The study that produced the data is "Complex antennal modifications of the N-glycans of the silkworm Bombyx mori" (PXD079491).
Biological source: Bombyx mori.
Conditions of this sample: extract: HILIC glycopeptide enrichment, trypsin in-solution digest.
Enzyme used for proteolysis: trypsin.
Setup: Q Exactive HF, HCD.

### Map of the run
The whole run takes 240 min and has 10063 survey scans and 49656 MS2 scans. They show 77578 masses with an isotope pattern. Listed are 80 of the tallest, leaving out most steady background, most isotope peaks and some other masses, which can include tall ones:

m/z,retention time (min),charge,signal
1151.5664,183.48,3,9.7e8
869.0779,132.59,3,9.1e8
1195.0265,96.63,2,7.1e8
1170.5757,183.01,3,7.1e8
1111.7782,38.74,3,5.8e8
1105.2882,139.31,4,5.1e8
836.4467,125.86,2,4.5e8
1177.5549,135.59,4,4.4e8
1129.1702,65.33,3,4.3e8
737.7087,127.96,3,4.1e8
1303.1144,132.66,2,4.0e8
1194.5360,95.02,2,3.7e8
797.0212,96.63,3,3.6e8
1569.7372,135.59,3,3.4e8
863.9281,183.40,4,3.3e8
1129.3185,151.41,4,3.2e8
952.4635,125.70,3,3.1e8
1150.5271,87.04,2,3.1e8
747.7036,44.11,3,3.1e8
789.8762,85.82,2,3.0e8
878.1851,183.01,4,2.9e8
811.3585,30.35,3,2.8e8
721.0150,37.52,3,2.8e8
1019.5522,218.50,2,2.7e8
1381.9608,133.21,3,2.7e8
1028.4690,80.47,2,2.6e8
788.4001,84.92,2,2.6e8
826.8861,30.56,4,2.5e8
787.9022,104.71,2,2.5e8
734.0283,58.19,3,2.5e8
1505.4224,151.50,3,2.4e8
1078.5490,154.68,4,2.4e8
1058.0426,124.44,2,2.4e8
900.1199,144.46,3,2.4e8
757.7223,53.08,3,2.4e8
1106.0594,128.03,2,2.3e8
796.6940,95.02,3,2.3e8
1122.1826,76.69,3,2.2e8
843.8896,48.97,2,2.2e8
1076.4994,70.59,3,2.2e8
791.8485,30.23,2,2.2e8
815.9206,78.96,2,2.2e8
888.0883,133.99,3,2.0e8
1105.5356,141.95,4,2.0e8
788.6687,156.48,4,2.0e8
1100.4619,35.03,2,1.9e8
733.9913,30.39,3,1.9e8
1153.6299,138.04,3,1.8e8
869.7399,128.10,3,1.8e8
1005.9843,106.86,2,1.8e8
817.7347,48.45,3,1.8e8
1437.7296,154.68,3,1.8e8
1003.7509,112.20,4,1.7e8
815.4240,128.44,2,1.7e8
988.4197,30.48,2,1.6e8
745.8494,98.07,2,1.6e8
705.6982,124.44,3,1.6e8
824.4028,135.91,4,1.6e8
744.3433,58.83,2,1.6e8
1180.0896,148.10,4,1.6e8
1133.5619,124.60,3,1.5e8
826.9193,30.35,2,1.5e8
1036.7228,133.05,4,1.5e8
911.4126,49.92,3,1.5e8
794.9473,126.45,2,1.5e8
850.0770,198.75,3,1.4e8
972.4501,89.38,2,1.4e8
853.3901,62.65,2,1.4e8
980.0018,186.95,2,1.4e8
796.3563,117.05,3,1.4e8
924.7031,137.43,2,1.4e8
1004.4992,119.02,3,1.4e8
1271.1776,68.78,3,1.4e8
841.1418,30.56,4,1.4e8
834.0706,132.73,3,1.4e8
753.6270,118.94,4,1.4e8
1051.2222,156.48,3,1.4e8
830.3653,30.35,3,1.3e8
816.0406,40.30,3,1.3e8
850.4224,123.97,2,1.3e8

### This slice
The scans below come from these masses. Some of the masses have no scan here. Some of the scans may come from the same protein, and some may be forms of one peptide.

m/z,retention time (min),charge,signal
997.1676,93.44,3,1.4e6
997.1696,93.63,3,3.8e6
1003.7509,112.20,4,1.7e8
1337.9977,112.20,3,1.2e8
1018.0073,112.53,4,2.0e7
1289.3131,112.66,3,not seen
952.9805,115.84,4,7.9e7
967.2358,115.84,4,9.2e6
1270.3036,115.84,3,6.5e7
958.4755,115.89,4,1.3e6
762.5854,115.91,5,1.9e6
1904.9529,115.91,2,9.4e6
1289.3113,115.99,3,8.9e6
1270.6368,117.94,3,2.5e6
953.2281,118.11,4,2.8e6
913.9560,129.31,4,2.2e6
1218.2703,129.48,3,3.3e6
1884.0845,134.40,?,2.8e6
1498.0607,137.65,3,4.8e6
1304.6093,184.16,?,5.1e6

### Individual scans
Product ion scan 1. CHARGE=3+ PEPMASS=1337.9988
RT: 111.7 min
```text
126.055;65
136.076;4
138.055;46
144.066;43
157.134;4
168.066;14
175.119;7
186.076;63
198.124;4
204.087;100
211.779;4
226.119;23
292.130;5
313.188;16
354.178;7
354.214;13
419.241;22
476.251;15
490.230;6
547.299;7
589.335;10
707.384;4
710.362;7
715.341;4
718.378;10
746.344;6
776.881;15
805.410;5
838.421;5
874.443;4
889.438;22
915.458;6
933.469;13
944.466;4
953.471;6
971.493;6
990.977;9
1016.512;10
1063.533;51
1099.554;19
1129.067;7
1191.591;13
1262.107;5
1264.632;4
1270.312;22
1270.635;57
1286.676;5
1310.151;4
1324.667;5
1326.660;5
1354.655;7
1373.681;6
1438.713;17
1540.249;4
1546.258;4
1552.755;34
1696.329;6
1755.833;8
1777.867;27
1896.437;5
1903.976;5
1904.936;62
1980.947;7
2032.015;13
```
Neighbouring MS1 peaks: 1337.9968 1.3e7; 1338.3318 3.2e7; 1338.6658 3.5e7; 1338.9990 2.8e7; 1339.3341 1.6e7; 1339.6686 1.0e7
Candidate sequences:
1. ALQYIESQPQKPQQTYQPQPTYQPQQYQPFR with O-linked sugar of composition HexNAc1 (+203.079 Da) (unlocalised) [0.90]
From: Putative cuticle protein (BmorCPR32, C0H6M4)
What each peak is:
| m/z | ion |
|---|---|
| 136.076 | immonium Y |
| 138.055 | HexNAc fragment |
| 144.066 | HexNAc fragment |
| 157.134 | a2 |
| 168.066 | HexNAc-2H2O |
| 175.119 | y1 |
| 186.076 | HexNAc-H2O |
| 198.124 | internal QP-CO |
| 204.087 | HexNAc |
| 226.119 | internal QP |
| 292.130 | internal QY |
| 313.188 | b3 |
| 354.178 | internal QPQ |
| 354.214 | internal PQK |
| 419.241 | y3 |
| 476.251 | b4 |
| 490.230 | internal TYQP |
| 547.299 | y4 |
| 589.335 | b5 |
| 707.384 | internal PQKPQQ |
| 710.362 | y5 |
| 715.341 | internal PQPTYQ |
| 718.378 | b6 |
| 746.344 | internal PQQTYQ |
| 776.881 | y12^2+ |
| 805.410 | b7 |
| 838.421 | y6 |
| 889.438 | y14^2+ |
| 915.458 | b8-H2O |
| 933.469 | b8 |
| 944.466 | y15-H2O^2+ |
| 953.471 | y15^2+ |
| 1016.512 | b17^2+ |
| 1063.533 | y8 |
| 1129.067 | b19^2+ |
| 1191.591 | y9 |
| 1262.107 | y20^2+ |
| 1286.676 | b11 |
| 1354.655 | y10 |
| 1373.681 | b23^2+ |
| 1438.713 | y23^2+ |
| 1546.258 | y25^2+ |
| 1552.755 | y12 |
| 1777.867 | y14 |
| 1904.936 | Y0^2+ |
| 2032.015 | b17 |

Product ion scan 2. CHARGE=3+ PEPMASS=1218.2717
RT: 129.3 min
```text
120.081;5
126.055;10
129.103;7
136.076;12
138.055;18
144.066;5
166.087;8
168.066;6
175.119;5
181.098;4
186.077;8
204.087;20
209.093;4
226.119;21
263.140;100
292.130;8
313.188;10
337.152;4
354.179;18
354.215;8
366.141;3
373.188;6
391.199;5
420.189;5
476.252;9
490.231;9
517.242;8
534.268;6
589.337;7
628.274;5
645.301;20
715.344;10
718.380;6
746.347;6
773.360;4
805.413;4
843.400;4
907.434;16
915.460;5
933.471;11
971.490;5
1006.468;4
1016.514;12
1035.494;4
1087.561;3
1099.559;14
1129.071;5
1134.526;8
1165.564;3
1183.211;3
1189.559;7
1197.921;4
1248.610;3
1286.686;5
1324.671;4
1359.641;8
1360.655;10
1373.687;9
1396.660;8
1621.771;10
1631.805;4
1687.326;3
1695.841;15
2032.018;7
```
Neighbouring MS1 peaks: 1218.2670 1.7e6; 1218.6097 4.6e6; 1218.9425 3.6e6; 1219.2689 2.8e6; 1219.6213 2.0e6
Candidate sequences:
1. ALQYIESQPQKPQQTYQPQPTYQPQQYQPF [0.90]
From: Putative cuticle protein (BmorCPR32, C0H6M4)
What each peak is:
| m/z | ion |
|---|---|
| 120.081 | immonium F |
| 136.076 | immonium Y |
| 166.087 | y1 |
| 226.119 | internal QP |
| 263.140 | y2 |
| 292.130 | internal QY |
| 313.188 | b3 |
| 354.179 | internal QPQ |
| 354.215 | internal PQK |
| 373.188 | y3-H2O |
| 391.199 | y3 |
| 420.189 | internal QQY |
| 476.252 | b4 |
| 490.231 | internal TYQP |
| 517.242 | internal YQPQ |
| 589.337 | b5 |
| 645.301 | internal PQQYQ |
| 715.344 | internal PQPTYQ |
| 718.380 | b6 |
| 746.347 | internal PQQTYQ |
| 805.413 | b7 |
| 907.434 | y7 |
| 915.460 | b8-H2O |
| 933.471 | b8 |
| 1016.514 | b17^2+ |
| 1035.494 | y8 |
| 1129.071 | b19^2+ |
| 1286.686 | b11 |
| 1360.655 | y22^2+ |
| 1373.687 | b23^2+ |
| 1396.660 | y11 |
| 1621.771 | y13 |
| 1631.805 | b27^2+ |
| 1687.326 | b28-NH3^2+ |
| 1695.841 | b28^2+ |
| 2032.018 | b17 |

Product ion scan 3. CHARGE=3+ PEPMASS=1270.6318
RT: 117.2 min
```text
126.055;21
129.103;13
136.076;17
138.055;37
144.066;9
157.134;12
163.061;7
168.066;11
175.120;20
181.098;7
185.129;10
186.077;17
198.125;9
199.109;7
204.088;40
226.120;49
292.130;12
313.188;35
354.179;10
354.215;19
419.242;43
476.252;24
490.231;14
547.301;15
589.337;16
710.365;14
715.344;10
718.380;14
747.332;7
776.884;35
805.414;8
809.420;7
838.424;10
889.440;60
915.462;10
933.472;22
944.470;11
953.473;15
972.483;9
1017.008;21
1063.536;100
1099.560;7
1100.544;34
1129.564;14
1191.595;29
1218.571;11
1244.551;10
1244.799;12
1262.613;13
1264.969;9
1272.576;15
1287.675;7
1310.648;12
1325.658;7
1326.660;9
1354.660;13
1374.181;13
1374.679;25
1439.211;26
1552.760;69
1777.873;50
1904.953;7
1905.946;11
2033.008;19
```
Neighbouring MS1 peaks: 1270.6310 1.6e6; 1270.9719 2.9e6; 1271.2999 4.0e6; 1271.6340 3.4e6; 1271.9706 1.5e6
Candidate sequences:
1. ALQYIESQPQKPQQ[+0.9840]TYQPQPTYQPQQYQPFR [0.50]
2. ALQYIESQPQKPQ[+0.9840]QTYQPQPTYQPQQYQPFR [0.45]
From: Putative cuticle protein (BmorCPR32, C0H6M4)
What each peak is (first sequence):
| m/z | ion |
|---|---|
| 136.076 | immonium Y |
| 157.134 | a2 |
| 175.120 | y1 |
| 181.098 | internal PT-H2O |
| 185.129 | b2 |
| 198.125 | internal QP-CO |
| 199.109 | internal PT |
| 226.120 | internal QP |
| 292.130 | internal QY |
| 313.188 | b3 |
| 354.179 | internal QPQ |
| 354.215 | internal PQK |
| 419.242 | y3 |
| 476.252 | b4 |
| 490.231 | internal TYQP |
| 547.301 | y4 |
| 589.337 | b5 |
| 710.365 | y5 |
| 715.344 | internal PQPTYQ |
| 718.380 | b6 |
| 747.332 | internal PQQ[+0.9840]TYQ |
| 776.884 | y12^2+ |
| 805.414 | b7 |
| 838.424 | y6 |
| 889.440 | y14^2+ |
| 915.462 | b8-H2O |
| 933.472 | b8 |
| 944.470 | b16-NH3^2+ |
| 953.473 | y15^2+ |
| 1017.008 | b17^2+ |
| 1063.536 | y8 |
| 1129.564 | b19^2+ |
| 1191.595 | y9 |
| 1262.613 | y20^2+ |
| 1326.660 | y21^2+ |
| 1354.660 | y10 |
| 1374.181 | b23^2+ |
| 1374.679 | b23^2+ iso1 |
| 1439.211 | y23^2+ |
| 1552.760 | y12 |
| 1777.873 | y14 |
| 1904.953 | b16 |
| 1905.946 | y15 |
| 2033.008 | b17 |

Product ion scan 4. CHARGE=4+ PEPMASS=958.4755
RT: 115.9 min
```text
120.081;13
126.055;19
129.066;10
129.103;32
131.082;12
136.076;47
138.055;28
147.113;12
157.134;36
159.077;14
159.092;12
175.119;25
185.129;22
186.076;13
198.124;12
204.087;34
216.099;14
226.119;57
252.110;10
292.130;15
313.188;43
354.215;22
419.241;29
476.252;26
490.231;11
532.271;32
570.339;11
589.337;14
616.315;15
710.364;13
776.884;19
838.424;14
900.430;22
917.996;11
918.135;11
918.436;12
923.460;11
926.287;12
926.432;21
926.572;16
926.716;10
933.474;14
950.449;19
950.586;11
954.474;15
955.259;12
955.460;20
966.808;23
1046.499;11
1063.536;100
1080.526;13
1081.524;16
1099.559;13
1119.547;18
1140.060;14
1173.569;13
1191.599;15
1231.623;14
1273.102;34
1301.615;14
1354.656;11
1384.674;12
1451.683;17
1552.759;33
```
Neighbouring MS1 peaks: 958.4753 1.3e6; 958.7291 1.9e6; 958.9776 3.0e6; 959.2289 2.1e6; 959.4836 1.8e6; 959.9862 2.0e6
Candidate sequences: no confident match

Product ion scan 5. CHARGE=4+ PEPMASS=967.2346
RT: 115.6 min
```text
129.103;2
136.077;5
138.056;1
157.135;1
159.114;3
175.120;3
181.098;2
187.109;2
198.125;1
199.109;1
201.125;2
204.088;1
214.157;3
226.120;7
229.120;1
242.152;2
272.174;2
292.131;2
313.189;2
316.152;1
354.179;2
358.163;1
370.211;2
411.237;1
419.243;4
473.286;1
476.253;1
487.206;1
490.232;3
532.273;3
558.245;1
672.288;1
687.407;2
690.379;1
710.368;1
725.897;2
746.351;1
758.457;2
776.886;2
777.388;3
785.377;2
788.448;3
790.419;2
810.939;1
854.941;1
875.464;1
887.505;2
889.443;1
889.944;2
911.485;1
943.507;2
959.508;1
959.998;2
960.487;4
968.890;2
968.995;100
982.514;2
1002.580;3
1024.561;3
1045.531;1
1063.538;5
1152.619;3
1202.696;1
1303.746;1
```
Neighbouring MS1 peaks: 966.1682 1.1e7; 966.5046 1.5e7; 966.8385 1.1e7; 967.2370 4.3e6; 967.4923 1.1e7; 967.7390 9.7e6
Candidate sequences: unassigned

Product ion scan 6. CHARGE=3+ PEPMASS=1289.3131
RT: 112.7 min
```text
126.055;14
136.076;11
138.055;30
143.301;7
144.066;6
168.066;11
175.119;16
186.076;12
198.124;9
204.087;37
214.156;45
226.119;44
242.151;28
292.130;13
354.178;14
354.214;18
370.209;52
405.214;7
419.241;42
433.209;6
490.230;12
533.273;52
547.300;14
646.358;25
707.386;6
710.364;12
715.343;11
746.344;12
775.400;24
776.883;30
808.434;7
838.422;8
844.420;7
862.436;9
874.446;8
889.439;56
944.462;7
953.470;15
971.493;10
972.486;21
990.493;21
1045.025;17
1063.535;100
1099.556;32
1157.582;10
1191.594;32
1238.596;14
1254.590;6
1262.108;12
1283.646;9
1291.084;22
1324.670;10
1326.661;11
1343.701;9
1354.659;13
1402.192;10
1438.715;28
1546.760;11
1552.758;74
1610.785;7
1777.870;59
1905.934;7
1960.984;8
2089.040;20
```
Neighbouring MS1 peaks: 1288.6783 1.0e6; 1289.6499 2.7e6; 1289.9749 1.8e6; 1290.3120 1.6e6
Candidate sequences:
1. [+57.0215]-ALQYIESQPQKPQQTYQPQPTYQPQQYQPFR [0.70]
From: Putative cuticle protein (BmorCPR32, C0H6M4), if the peptide is right
What each peak is:
| m/z | ion |
|---|---|
| 136.076 | immonium Y |
| 175.119 | y1 |
| 198.124 | internal QP-CO |
| 214.156 | a2 |
| 226.119 | internal QP |
| 242.151 | b2 |
| 292.130 | internal QY |
| 354.178 | internal QPQ |
| 354.214 | internal PQK |
| 370.209 | b3 |
| 405.214 | internal LQY |
| 419.241 | y3 |
| 490.230 | internal TYQP |
| 533.273 | b4 |
| 547.300 | y4 |
| 646.358 | b5 |
| 707.386 | internal PQKPQQ |
| 710.364 | y5 |
| 715.343 | internal PQPTYQ |
| 746.344 | internal PQQTYQ |
| 775.400 | b6 |
| 776.883 | y12^2+ |
| 838.422 | y6 |
| 844.420 | b7-H2O |
| 862.436 | b7 |
| 889.439 | y14^2+ |
| 944.462 | y15-H2O^2+ |
| 953.470 | y15^2+ |
| 972.486 | b8-H2O |
| 990.493 | b8 |
| 1045.025 | b17^2+ |
| 1063.535 | y8 |
| 1157.582 | b19^2+ |
| 1191.594 | y9 |
| 1262.108 | y20^2+ |
| 1326.661 | b11-NH3 |
| 1343.701 | b11 |
| 1354.659 | y10 |
| 1402.192 | b23^2+ |
| 1438.715 | y23^2+ |
| 1552.758 | y12 |
| 1610.785 | y26^2+ |
| 1777.870 | y14 |
| 1905.934 | y15 |
| 1960.984 | b16 |
| 2089.040 | b17 |

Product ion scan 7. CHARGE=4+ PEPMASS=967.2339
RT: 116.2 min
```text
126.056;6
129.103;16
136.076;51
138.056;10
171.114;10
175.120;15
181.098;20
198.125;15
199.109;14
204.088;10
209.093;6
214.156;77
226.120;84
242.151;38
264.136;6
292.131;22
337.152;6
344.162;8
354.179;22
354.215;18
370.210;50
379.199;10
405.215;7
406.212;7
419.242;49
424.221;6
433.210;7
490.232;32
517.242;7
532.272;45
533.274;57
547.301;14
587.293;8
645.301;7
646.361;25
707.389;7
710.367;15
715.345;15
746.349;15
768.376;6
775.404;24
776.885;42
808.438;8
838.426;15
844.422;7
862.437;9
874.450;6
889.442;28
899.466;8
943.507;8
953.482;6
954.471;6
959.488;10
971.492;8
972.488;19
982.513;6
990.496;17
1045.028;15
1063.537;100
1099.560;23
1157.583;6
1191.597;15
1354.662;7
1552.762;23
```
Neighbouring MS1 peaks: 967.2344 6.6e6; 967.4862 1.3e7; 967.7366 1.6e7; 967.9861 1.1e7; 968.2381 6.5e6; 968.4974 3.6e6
Candidate sequences:
1. [+57.0215]-ALQYIESQPQKPQQTYQPQPTYQPQQYQPFR [0.75]
From: Putative cuticle protein (BmorCPR32, C0H6M4), if the peptide is right
What each peak is:
| m/z | ion |
|---|---|
| 136.076 | immonium Y |
| 171.114 | internal PT-CO |
| 175.120 | y1 |
| 181.098 | internal PT-H2O |
| 198.125 | internal QP-CO |
| 199.109 | internal PT |
| 214.156 | a2 |
| 226.120 | internal QP |
| 242.151 | b2 |
| 264.136 | internal QY-CO |
| 292.131 | internal QY |
| 354.179 | internal QPQ |
| 354.215 | internal PQK |
| 370.210 | b3 |
| 405.215 | internal LQY |
| 419.242 | y3 |
| 424.221 | internal PQPT |
| 490.232 | internal TYQP |
| 517.242 | internal YQPQ |
| 532.272 | y8^2+ |
| 533.274 | b4 |
| 547.301 | y4 |
| 645.301 | internal PQQYQ |
| 646.361 | b5 |
| 707.389 | internal PQKPQQ |
| 710.367 | y5 |
| 715.345 | internal PQPTYQ |
| 746.349 | internal PQQTYQ |
| 768.376 | y12-NH3^2+ |
| 775.404 | b6 |
| 776.885 | y12^2+ |
| 838.426 | y6 |
| 844.422 | b7-H2O |
| 862.437 | b7 |
| 889.442 | y14^2+ |
| 899.466 | b15^2+ |
| 959.488 | y23^3+ |
| 972.488 | b8-H2O |
| 990.496 | b8 |
| 1045.028 | b17^2+ |
| 1063.537 | y8 |
| 1157.583 | b19^2+ |
| 1191.597 | y9 |
| 1354.662 | y10 |
| 1552.762 | y12 |

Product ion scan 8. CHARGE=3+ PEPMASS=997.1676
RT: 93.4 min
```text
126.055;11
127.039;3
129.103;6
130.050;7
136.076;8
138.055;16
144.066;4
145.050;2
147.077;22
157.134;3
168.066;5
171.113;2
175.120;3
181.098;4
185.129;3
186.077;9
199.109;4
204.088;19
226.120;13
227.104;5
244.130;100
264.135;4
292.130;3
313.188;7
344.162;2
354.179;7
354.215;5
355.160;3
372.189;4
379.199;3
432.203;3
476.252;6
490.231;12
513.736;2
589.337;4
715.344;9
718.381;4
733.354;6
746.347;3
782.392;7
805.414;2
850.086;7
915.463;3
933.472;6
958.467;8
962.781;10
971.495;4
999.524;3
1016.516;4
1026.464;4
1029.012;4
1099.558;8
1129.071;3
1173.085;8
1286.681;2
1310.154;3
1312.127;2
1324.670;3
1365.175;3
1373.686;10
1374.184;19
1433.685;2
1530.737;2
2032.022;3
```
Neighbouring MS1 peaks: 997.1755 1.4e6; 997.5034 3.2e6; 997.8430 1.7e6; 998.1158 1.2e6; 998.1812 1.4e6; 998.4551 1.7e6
Compared with scan 2, this peptide measures about 663.31 Da lighter. The peaks in common include that scan's b6, b7, b8, b11, b17, b17^2+, b19^2+ and b23^2+. Moved by the same mass, divided by the ion's charge: scan 2's y8 to 372.189 (y3 here), y11 to 733.354 (y6 here), y13 to 958.467 (y8 here), y22^2+ to 1029.012 (y17^2+ here).
Candidate sequences:
1. ALQYIESQPQKPQQTYQPQPTYQPQ [0.99]
From: Putative cuticle protein (BmorCPR32, C0H6M4)
What each peak is:
| m/z | ion |
|---|---|
| 130.050 | y1-NH3 |
| 136.076 | immonium Y |
| 147.077 | y1 |
| 157.134 | a2 |
| 171.113 | internal PT-CO |
| 181.098 | internal PT-H2O |
| 185.129 | b2 |
| 199.109 | internal PT |
| 226.120 | y2-H2O |
| 227.104 | y2-NH3 |
| 244.130 | y2 |
| 264.135 | internal QY-CO |
| 292.130 | internal QY |
| 313.188 | b3 |
| 354.179 | y3-H2O |
| 354.215 | internal PQK |
| 355.160 | y3-NH3 |
| 372.189 | y3 |
| 476.252 | b4 |
| 490.231 | internal TYQP |
| 589.337 | b5 |
| 715.344 | y6-H2O |
| 718.381 | b6 |
| 733.354 | y6 |
| 746.347 | internal PQQTYQ |
| 805.414 | b7 |
| 915.463 | b8-H2O |
| 933.472 | b8 |
| 958.467 | y8 |
| 1016.516 | b17^2+ |
| 1029.012 | y17^2+ |
| 1129.071 | b19^2+ |
| 1286.681 | b11 |
| 1365.175 | b23-NH3^2+ |
| 1373.686 | b23^2+ |
| 1374.184 | b23^2+ iso1 |
| 2032.022 | b17 |

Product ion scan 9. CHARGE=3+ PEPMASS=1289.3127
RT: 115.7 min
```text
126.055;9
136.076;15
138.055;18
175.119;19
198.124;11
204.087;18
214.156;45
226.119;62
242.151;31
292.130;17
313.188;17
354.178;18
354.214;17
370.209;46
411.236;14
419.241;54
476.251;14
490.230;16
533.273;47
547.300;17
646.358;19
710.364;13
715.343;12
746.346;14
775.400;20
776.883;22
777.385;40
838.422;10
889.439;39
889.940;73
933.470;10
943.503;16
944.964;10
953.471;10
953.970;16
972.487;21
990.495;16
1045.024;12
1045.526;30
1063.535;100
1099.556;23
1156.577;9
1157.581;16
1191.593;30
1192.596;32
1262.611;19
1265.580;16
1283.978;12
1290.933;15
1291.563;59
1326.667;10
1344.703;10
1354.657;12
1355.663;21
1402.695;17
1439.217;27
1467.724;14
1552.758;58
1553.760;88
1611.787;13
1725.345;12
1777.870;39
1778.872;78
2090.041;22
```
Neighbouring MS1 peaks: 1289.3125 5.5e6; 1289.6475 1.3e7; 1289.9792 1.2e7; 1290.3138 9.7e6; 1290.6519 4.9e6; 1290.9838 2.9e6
Candidate sequences:
1. [+57.0215]-ALQYIESQPQKPQQTYQPQPTYQPQQYQPFR [0.75]
From: Putative cuticle protein (BmorCPR32, C0H6M4), if the peptide is right
What each peak is:
| m/z | ion |
|---|---|
| 136.076 | immonium Y |
| 175.119 | y1 |
| 198.124 | internal QP-CO |
| 214.156 | a2 |
| 226.119 | internal QP |
| 242.151 | b2 |
| 292.130 | internal QY |
| 354.178 | internal QPQ |
| 354.214 | internal PQK |
| 370.209 | b3 |
| 419.241 | y3 |
| 490.230 | internal TYQP |
| 533.273 | b4 |
| 547.300 | y4 |
| 646.358 | b5 |
| 710.364 | y5 |
| 715.343 | internal PQPTYQ |
| 746.346 | internal PQQTYQ |
| 775.400 | b6 |
| 776.883 | y12^2+ |
| 777.385 | y12^2+ iso1 |
| 838.422 | y6 |
| 889.439 | y14^2+ |
| 889.940 | y14^2+ iso1 |
| 953.471 | y15^2+ |
| 953.970 | y15^2+ iso1 |
| 972.487 | b8-H2O |
| 990.495 | b8 |
| 1045.024 | b17^2+ |
| 1063.535 | y8 |
| 1157.581 | b19^2+ |
| 1191.593 | y9 |
| 1192.596 | y9 iso1 |
| 1326.667 | b11-NH3 |
| 1354.657 | y10 |
| 1552.758 | y12 |
| 1553.760 | y12 iso1 |
| 1777.870 | y14 |
| 1778.872 | y14 iso1 |

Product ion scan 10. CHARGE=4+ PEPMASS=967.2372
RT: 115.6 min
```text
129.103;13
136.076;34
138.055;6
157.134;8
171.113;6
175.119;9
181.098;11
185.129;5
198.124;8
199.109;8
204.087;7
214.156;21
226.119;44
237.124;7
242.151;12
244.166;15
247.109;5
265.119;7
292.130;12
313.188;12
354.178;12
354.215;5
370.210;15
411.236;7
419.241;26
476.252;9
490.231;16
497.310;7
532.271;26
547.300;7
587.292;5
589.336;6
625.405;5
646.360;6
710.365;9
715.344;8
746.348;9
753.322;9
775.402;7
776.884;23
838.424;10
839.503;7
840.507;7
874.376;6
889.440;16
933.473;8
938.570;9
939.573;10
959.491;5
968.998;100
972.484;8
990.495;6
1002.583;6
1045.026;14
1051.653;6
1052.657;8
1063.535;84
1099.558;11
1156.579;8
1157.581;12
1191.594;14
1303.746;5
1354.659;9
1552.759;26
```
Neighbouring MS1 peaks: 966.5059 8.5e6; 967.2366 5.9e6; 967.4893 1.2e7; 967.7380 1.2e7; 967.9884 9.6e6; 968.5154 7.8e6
Candidate sequences: none found

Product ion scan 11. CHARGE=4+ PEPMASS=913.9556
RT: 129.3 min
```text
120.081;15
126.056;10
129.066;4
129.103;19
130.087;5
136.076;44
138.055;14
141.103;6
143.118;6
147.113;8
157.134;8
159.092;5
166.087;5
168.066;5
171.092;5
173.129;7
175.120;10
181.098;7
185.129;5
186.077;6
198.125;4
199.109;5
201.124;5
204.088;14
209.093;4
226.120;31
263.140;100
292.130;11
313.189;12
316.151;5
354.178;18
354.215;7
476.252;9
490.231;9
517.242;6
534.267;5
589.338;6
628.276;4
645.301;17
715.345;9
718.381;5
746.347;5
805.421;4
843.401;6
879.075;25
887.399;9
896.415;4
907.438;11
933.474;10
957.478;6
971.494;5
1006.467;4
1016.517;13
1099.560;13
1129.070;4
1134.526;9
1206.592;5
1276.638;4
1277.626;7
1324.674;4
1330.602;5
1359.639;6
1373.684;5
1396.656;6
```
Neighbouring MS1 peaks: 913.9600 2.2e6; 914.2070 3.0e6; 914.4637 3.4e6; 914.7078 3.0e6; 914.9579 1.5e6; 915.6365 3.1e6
The same neutral mass as scan 2, at another charge and at about the same time. Shared peaks include that scan's b8, b17^2+, b19^2+, b23^2+, y1, y2, y7 and y11.
Candidate sequences:
1. ALQYIESQPQKPQQTYQPQPTYQPQQYQPF [0.90]
From: Putative cuticle protein (BmorCPR32, C0H6M4)
What each peak is:
| m/z | ion |
|---|---|
| 120.081 | immonium F |
| 136.076 | immonium Y |
| 157.134 | a2 |
| 166.087 | y1 |
| 181.098 | internal PT-H2O |
| 185.129 | b2 |
| 198.125 | internal QP-CO |
| 199.109 | internal PT |
| 226.120 | internal QP |
| 263.140 | y2 |
| 292.130 | internal QY |
| 313.189 | b3 |
| 354.178 | internal QPQ |
| 354.215 | internal PQK |
| 476.252 | b4 |
| 490.231 | internal TYQP |
| 517.242 | internal YQPQ |
| 589.338 | b5 |
| 645.301 | internal PQQYQ |
| 715.345 | internal PQPTYQ |
| 718.381 | b6 |
| 746.347 | internal PQQTYQ |
| 805.421 | b7 |
| 907.438 | y7 |
| 933.474 | b8 |
| 1016.517 | b17^2+ |
| 1129.070 | b19^2+ |
| 1373.684 | b23^2+ |
| 1396.656 | y11 |

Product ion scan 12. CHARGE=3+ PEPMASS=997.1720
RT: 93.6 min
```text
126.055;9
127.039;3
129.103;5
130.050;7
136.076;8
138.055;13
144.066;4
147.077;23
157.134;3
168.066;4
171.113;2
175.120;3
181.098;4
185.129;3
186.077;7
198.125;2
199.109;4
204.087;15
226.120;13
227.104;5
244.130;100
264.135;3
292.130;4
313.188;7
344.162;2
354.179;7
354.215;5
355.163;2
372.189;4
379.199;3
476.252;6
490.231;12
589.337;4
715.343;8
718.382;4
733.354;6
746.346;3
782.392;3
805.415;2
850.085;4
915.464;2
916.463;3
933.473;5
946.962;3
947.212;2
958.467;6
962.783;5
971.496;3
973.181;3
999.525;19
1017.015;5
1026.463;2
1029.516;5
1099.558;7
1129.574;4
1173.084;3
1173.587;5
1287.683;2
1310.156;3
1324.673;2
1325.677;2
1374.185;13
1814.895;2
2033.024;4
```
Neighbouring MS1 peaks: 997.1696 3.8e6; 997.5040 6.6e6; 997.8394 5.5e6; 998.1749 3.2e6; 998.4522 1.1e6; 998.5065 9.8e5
The same precursor as scan 8 and at about the same time. The peaks in common include that scan's b6, b7, b8, y1, y2, y3, y6 and y8.
Candidate sequences:
1. ALQYIESQPQKPQQTYQPQPTYQPQ [0.99]
From: Putative cuticle protein (BmorCPR32, C0H6M4)
What each peak is:
| m/z | ion |
|---|---|
| 130.050 | y1-NH3 |
| 136.076 | immonium Y |
| 147.077 | y1 |
| 157.134 | a2 |
| 171.113 | internal PT-CO |
| 181.098 | internal PT-H2O |
| 185.129 | b2 |
| 199.109 | internal PT |
| 226.120 | y2-H2O |
| 227.104 | y2-NH3 |
| 244.130 | y2 |
| 264.135 | internal QY-CO |
| 292.130 | internal QY |
| 313.188 | b3 |
| 354.179 | y3-H2O |
| 354.215 | internal PQK |
| 355.163 | y3-NH3 |
| 372.189 | y3 |
| 476.252 | b4 |
| 490.231 | internal TYQP |
| 589.337 | b5 |
| 715.343 | y6-H2O |
| 718.382 | b6 |
| 733.354 | y6 |
| 746.346 | internal PQQTYQ |
| 805.415 | b7 |
| 915.464 | b8-H2O |
| 916.463 | y15^2+ |
| 933.473 | b8 |
| 958.467 | y8 |

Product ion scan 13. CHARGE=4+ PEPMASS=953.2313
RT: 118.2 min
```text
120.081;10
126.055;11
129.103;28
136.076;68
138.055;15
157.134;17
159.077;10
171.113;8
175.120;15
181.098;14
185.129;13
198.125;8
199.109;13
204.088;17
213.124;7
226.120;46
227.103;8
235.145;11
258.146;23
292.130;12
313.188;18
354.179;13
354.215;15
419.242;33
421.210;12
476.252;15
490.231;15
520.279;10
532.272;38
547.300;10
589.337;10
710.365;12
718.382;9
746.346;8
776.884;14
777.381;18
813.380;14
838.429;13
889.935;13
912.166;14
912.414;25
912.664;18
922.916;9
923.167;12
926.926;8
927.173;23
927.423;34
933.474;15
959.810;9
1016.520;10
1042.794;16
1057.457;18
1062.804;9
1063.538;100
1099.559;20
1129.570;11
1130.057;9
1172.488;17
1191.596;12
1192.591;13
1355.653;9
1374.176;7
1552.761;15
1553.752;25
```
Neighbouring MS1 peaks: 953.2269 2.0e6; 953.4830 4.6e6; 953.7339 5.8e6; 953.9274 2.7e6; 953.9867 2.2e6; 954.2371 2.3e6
Relative to scan 11, this peptide measures about 157.10 Da heavier. Shared peaks include scan 11's b2, b3, b4, b5, b6, b8 and b17^2+.
Candidate sequences:
1. ALQYIESQPQKPQQTYQPQ[+0.9840]PTYQPQQYQPFR [0.50]
2. ALQYIESQPQKPQQTYQPQPTYQ[+0.9840]PQQYQPFR [0.30]
3. ALQYIESQPQKPQQTYQPQPTYQPQQYQPFR selected as M+1 [0.10]
From: Putative cuticle protein (BmorCPR32, C0H6M4)
What each peak is (first sequence):
| m/z | ion |
|---|---|
| 120.081 | immonium F |
| 136.076 | immonium Y |
| 157.134 | a2 |
| 171.113 | internal PT-CO |
| 175.120 | y1 |
| 181.098 | internal PT-H2O |
| 185.129 | b2 |
| 198.125 | internal QP-CO |
| 199.109 | internal PT |
| 226.120 | internal QP |
| 227.103 | internal PQ[+0.9840] |
| 292.130 | internal QY |
| 313.188 | b3 |
| 354.179 | internal QPQ |
| 354.215 | internal PQK |
| 419.242 | y3 |
| 476.252 | b4 |
| 490.231 | internal TYQP |
| 532.272 | y8^2+ |
| 547.300 | y4 |
| 589.337 | b5 |
| 710.365 | y5 |
| 718.382 | b6 |
| 746.346 | internal PQQTYQ |
| 776.884 | y12^2+ |
| 777.381 | y12^2+ iso1 |
| 838.429 | y6 |
| 889.935 | y14^2+ |
| 933.474 | b8 |
| 959.810 | y23^3+ |
| 1016.520 | b17^2+ |
| 1063.538 | y8 |
| 1129.570 | b19^2+ |
| 1191.596 | y9 |
| 1192.591 | y9 iso1 |
| 1374.176 | b23^2+ |
| 1552.761 | y12 |
| 1553.752 | y12 iso1 |

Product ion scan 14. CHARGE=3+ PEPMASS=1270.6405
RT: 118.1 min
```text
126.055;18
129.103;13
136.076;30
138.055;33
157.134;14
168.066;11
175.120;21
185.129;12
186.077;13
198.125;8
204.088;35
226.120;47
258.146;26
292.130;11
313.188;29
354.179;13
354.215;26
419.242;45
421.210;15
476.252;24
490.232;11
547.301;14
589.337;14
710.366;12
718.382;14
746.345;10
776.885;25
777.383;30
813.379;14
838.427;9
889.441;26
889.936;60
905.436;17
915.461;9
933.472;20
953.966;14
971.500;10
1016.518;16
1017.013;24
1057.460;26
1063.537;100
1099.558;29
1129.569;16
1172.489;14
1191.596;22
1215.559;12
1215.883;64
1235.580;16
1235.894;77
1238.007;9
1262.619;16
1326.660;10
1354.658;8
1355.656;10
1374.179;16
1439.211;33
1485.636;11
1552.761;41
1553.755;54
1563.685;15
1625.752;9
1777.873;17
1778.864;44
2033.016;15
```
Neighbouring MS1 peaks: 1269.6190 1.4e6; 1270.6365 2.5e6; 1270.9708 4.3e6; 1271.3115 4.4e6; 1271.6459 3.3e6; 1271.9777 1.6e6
Relative to scan 11, this peptide measures about 157.11 Da heavier. Recurring here: that scan's b2, b3, b4, b5, b6, b8 and b17^2+.
Candidate sequences:
1. ALQYIESQPQKPQQTYQPQ[+0.9840]PTYQPQQYQPFR [0.60]
2. ALQYIESQPQKPQQTYQ[+0.9840]PQPTYQPQQYQPFR [0.20]
3. ALQYIESQPQKPQQ[+0.9840]TYQPQPTYQPQQYQPFR [0.10]
4. ALQYIESQPQKPQ[+0.9840]QTYQPQPTYQPQQYQPFR [0.05]
From: Putative cuticle protein (BmorCPR32, C0H6M4)
What each peak is (first sequence):
| m/z | ion |
|---|---|
| 136.076 | immonium Y |
| 157.134 | a2 |
| 175.120 | y1 |
| 185.129 | b2 |
| 198.125 | internal QP-CO |
| 226.120 | internal QP |
| 292.130 | internal QY |
| 313.188 | b3 |
| 354.179 | internal QPQ |
| 354.215 | internal PQK |
| 419.242 | y3 |
| 476.252 | b4 |
| 490.232 | internal TYQP |
| 547.301 | y4 |
| 589.337 | b5 |
| 710.366 | y5 |
| 718.382 | b6 |
| 776.885 | y12^2+ |
| 777.383 | y12^2+ iso1 |
| 838.427 | y6 |
| 889.936 | y14^2+ |
| 915.461 | b8-H2O |
| 933.472 | b8 |
| 953.966 | y15^2+ |
| 1016.518 | b17^2+ |
| 1017.013 | b17^2+ iso1 |
| 1063.537 | y8 |
| 1129.569 | b19^2+ |
| 1191.596 | y9 |
| 1326.660 | y21^2+ |
| 1354.658 | y10 |
| 1355.656 | y10 iso1 |
| 1374.179 | b23^2+ |
| 1439.211 | y23^2+ |
| 1552.761 | y12 |
| 1553.755 | y12 iso1 |
| 1778.864 | y14 |

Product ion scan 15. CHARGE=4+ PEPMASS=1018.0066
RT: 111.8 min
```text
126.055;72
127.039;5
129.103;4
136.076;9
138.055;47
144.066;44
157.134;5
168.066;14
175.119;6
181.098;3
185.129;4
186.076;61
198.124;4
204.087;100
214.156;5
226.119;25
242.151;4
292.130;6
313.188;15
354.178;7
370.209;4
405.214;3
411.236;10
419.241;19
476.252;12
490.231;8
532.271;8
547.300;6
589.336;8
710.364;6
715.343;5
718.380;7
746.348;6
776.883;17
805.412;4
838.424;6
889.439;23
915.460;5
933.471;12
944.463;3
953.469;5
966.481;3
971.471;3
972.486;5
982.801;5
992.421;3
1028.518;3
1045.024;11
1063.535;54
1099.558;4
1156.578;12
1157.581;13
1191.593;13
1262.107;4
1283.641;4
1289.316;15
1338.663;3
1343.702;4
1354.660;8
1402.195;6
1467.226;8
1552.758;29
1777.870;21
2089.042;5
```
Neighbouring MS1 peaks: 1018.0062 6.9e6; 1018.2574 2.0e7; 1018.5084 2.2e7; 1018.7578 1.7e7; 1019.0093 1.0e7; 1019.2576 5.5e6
Candidate sequences: no peptide assigned

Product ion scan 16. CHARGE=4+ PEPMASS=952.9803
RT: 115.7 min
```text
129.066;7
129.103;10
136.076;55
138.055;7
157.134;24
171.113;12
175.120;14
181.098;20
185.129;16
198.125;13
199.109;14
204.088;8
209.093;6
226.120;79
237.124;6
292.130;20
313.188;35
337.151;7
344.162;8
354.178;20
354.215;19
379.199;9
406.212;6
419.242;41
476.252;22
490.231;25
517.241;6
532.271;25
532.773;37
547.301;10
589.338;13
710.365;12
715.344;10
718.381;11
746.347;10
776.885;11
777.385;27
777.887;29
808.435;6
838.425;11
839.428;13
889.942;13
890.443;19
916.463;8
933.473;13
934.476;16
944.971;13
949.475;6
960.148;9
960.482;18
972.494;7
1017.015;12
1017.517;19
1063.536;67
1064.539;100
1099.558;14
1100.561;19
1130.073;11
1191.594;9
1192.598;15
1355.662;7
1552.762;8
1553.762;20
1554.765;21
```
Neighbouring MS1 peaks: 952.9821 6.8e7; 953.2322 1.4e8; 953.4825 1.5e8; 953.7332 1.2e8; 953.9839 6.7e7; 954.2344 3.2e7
Relative to scan 11, the neutral mass is about 156.10 Da heavier. Shared peaks include scan 11's b2, b3, b4, b5, b6 and b8. Moved by the same mass: that scan's y2 to 419.242 (y3 here), y7 to 1063.536 (y8 here), y11 to 1552.762 (y12 here).
Candidate sequences:
1. ALQYIESQPQKPQQTYQPQPTYQPQQYQPFR [0.90]
From: Putative cuticle protein (BmorCPR32, C0H6M4)
What each peak is:
| m/z | ion |
|---|---|
| 136.076 | immonium Y |
| 157.134 | a2 |
| 175.120 | y1 |
| 185.129 | b2 |
| 313.188 | b3 |
| 354.178 | internal QPQ |
| 354.215 | internal PQK |
| 419.242 | y3 |
| 476.252 | b4 |
| 490.231 | internal TYQP |
| 517.241 | internal YQPQ |
| 532.271 | y8^2+ |
| 547.301 | y4 |
| 589.338 | b5 |
| 710.365 | y5 |
| 715.344 | internal PQPTYQ |
| 718.381 | b6 |
| 746.347 | internal PQQTYQ |
| 776.885 | y12^2+ |
| 838.425 | y6 |
| 933.473 | b8 |
| 1063.536 | y8 |
| 1191.594 | y9 |
| 1552.762 | y12 |

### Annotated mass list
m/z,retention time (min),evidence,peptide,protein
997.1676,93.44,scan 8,ALQYIESQPQKPQQTYQPQPTYQPQ,BmorCPR32
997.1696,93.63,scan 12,ALQYIESQPQKPQQTYQPQPTYQPQ,BmorCPR32
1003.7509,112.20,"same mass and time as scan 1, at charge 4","ALQYIESQPQKPQQTYQPQPTYQPQQYQPFR plus O-linked sugar of composition HexNAc1 (+203.079 Da), site not determined",BmorCPR32
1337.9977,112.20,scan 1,ALQYIESQPQKPQQTYQPQPTYQPQQYQPFR + O-linked sugar of composition HexNAc1 (+203.079 Da) (site open),BmorCPR32
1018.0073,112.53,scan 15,unknown,-
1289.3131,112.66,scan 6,[+57.0215]-ALQYIESQPQKPQQTYQPQPTYQPQQYQPFR (uncertain),"BmorCPR32, if the peptide is right"
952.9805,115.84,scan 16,ALQYIESQPQKPQQTYQPQPTYQPQQYQPFR,BmorCPR32
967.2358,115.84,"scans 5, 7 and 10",[+57.0215]-ALQYIESQPQKPQQTYQPQPTYQPQQYQPFR (uncertain),"BmorCPR32, if the peptide is right"
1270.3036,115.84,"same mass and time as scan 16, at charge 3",ALQYIESQPQKPQQTYQPQPTYQPQQYQPFR,BmorCPR32
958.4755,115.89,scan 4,unknown,-
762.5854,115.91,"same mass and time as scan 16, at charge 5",ALQYIESQPQKPQQTYQPQPTYQPQQYQPFR,BmorCPR32
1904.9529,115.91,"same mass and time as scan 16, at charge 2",ALQYIESQPQKPQQTYQPQPTYQPQQYQPFR,BmorCPR32
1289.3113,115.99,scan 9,[+57.0215]-ALQYIESQPQKPQQTYQPQPTYQPQQYQPFR (uncertain),"BmorCPR32, if the peptide is right"
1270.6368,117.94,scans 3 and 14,ALQYIESQPQKPQQTYQPQ[+0.9840]PTYQPQQYQPFR (site uncertain),BmorCPR32
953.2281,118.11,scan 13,ALQYIESQPQKPQQTYQPQ[+0.9840]PTYQPQQYQPFR (modification uncertain),BmorCPR32
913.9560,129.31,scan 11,ALQYIESQPQKPQQTYQPQPTYQPQQYQPF,BmorCPR32
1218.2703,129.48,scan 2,ALQYIESQPQKPQQTYQPQPTYQPQQYQPF,BmorCPR32
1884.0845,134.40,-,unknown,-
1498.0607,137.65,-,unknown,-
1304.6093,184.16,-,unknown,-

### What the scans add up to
- Scans 1, 2, 3, 8, 11, 12, 13, 14 and 16: 3 peptides of Putative cuticle protein (BmorCPR32, C0H6M4). These scans cover residues 123-153 of its 154 residues. Scans 6, 7 and 9 may belong here too.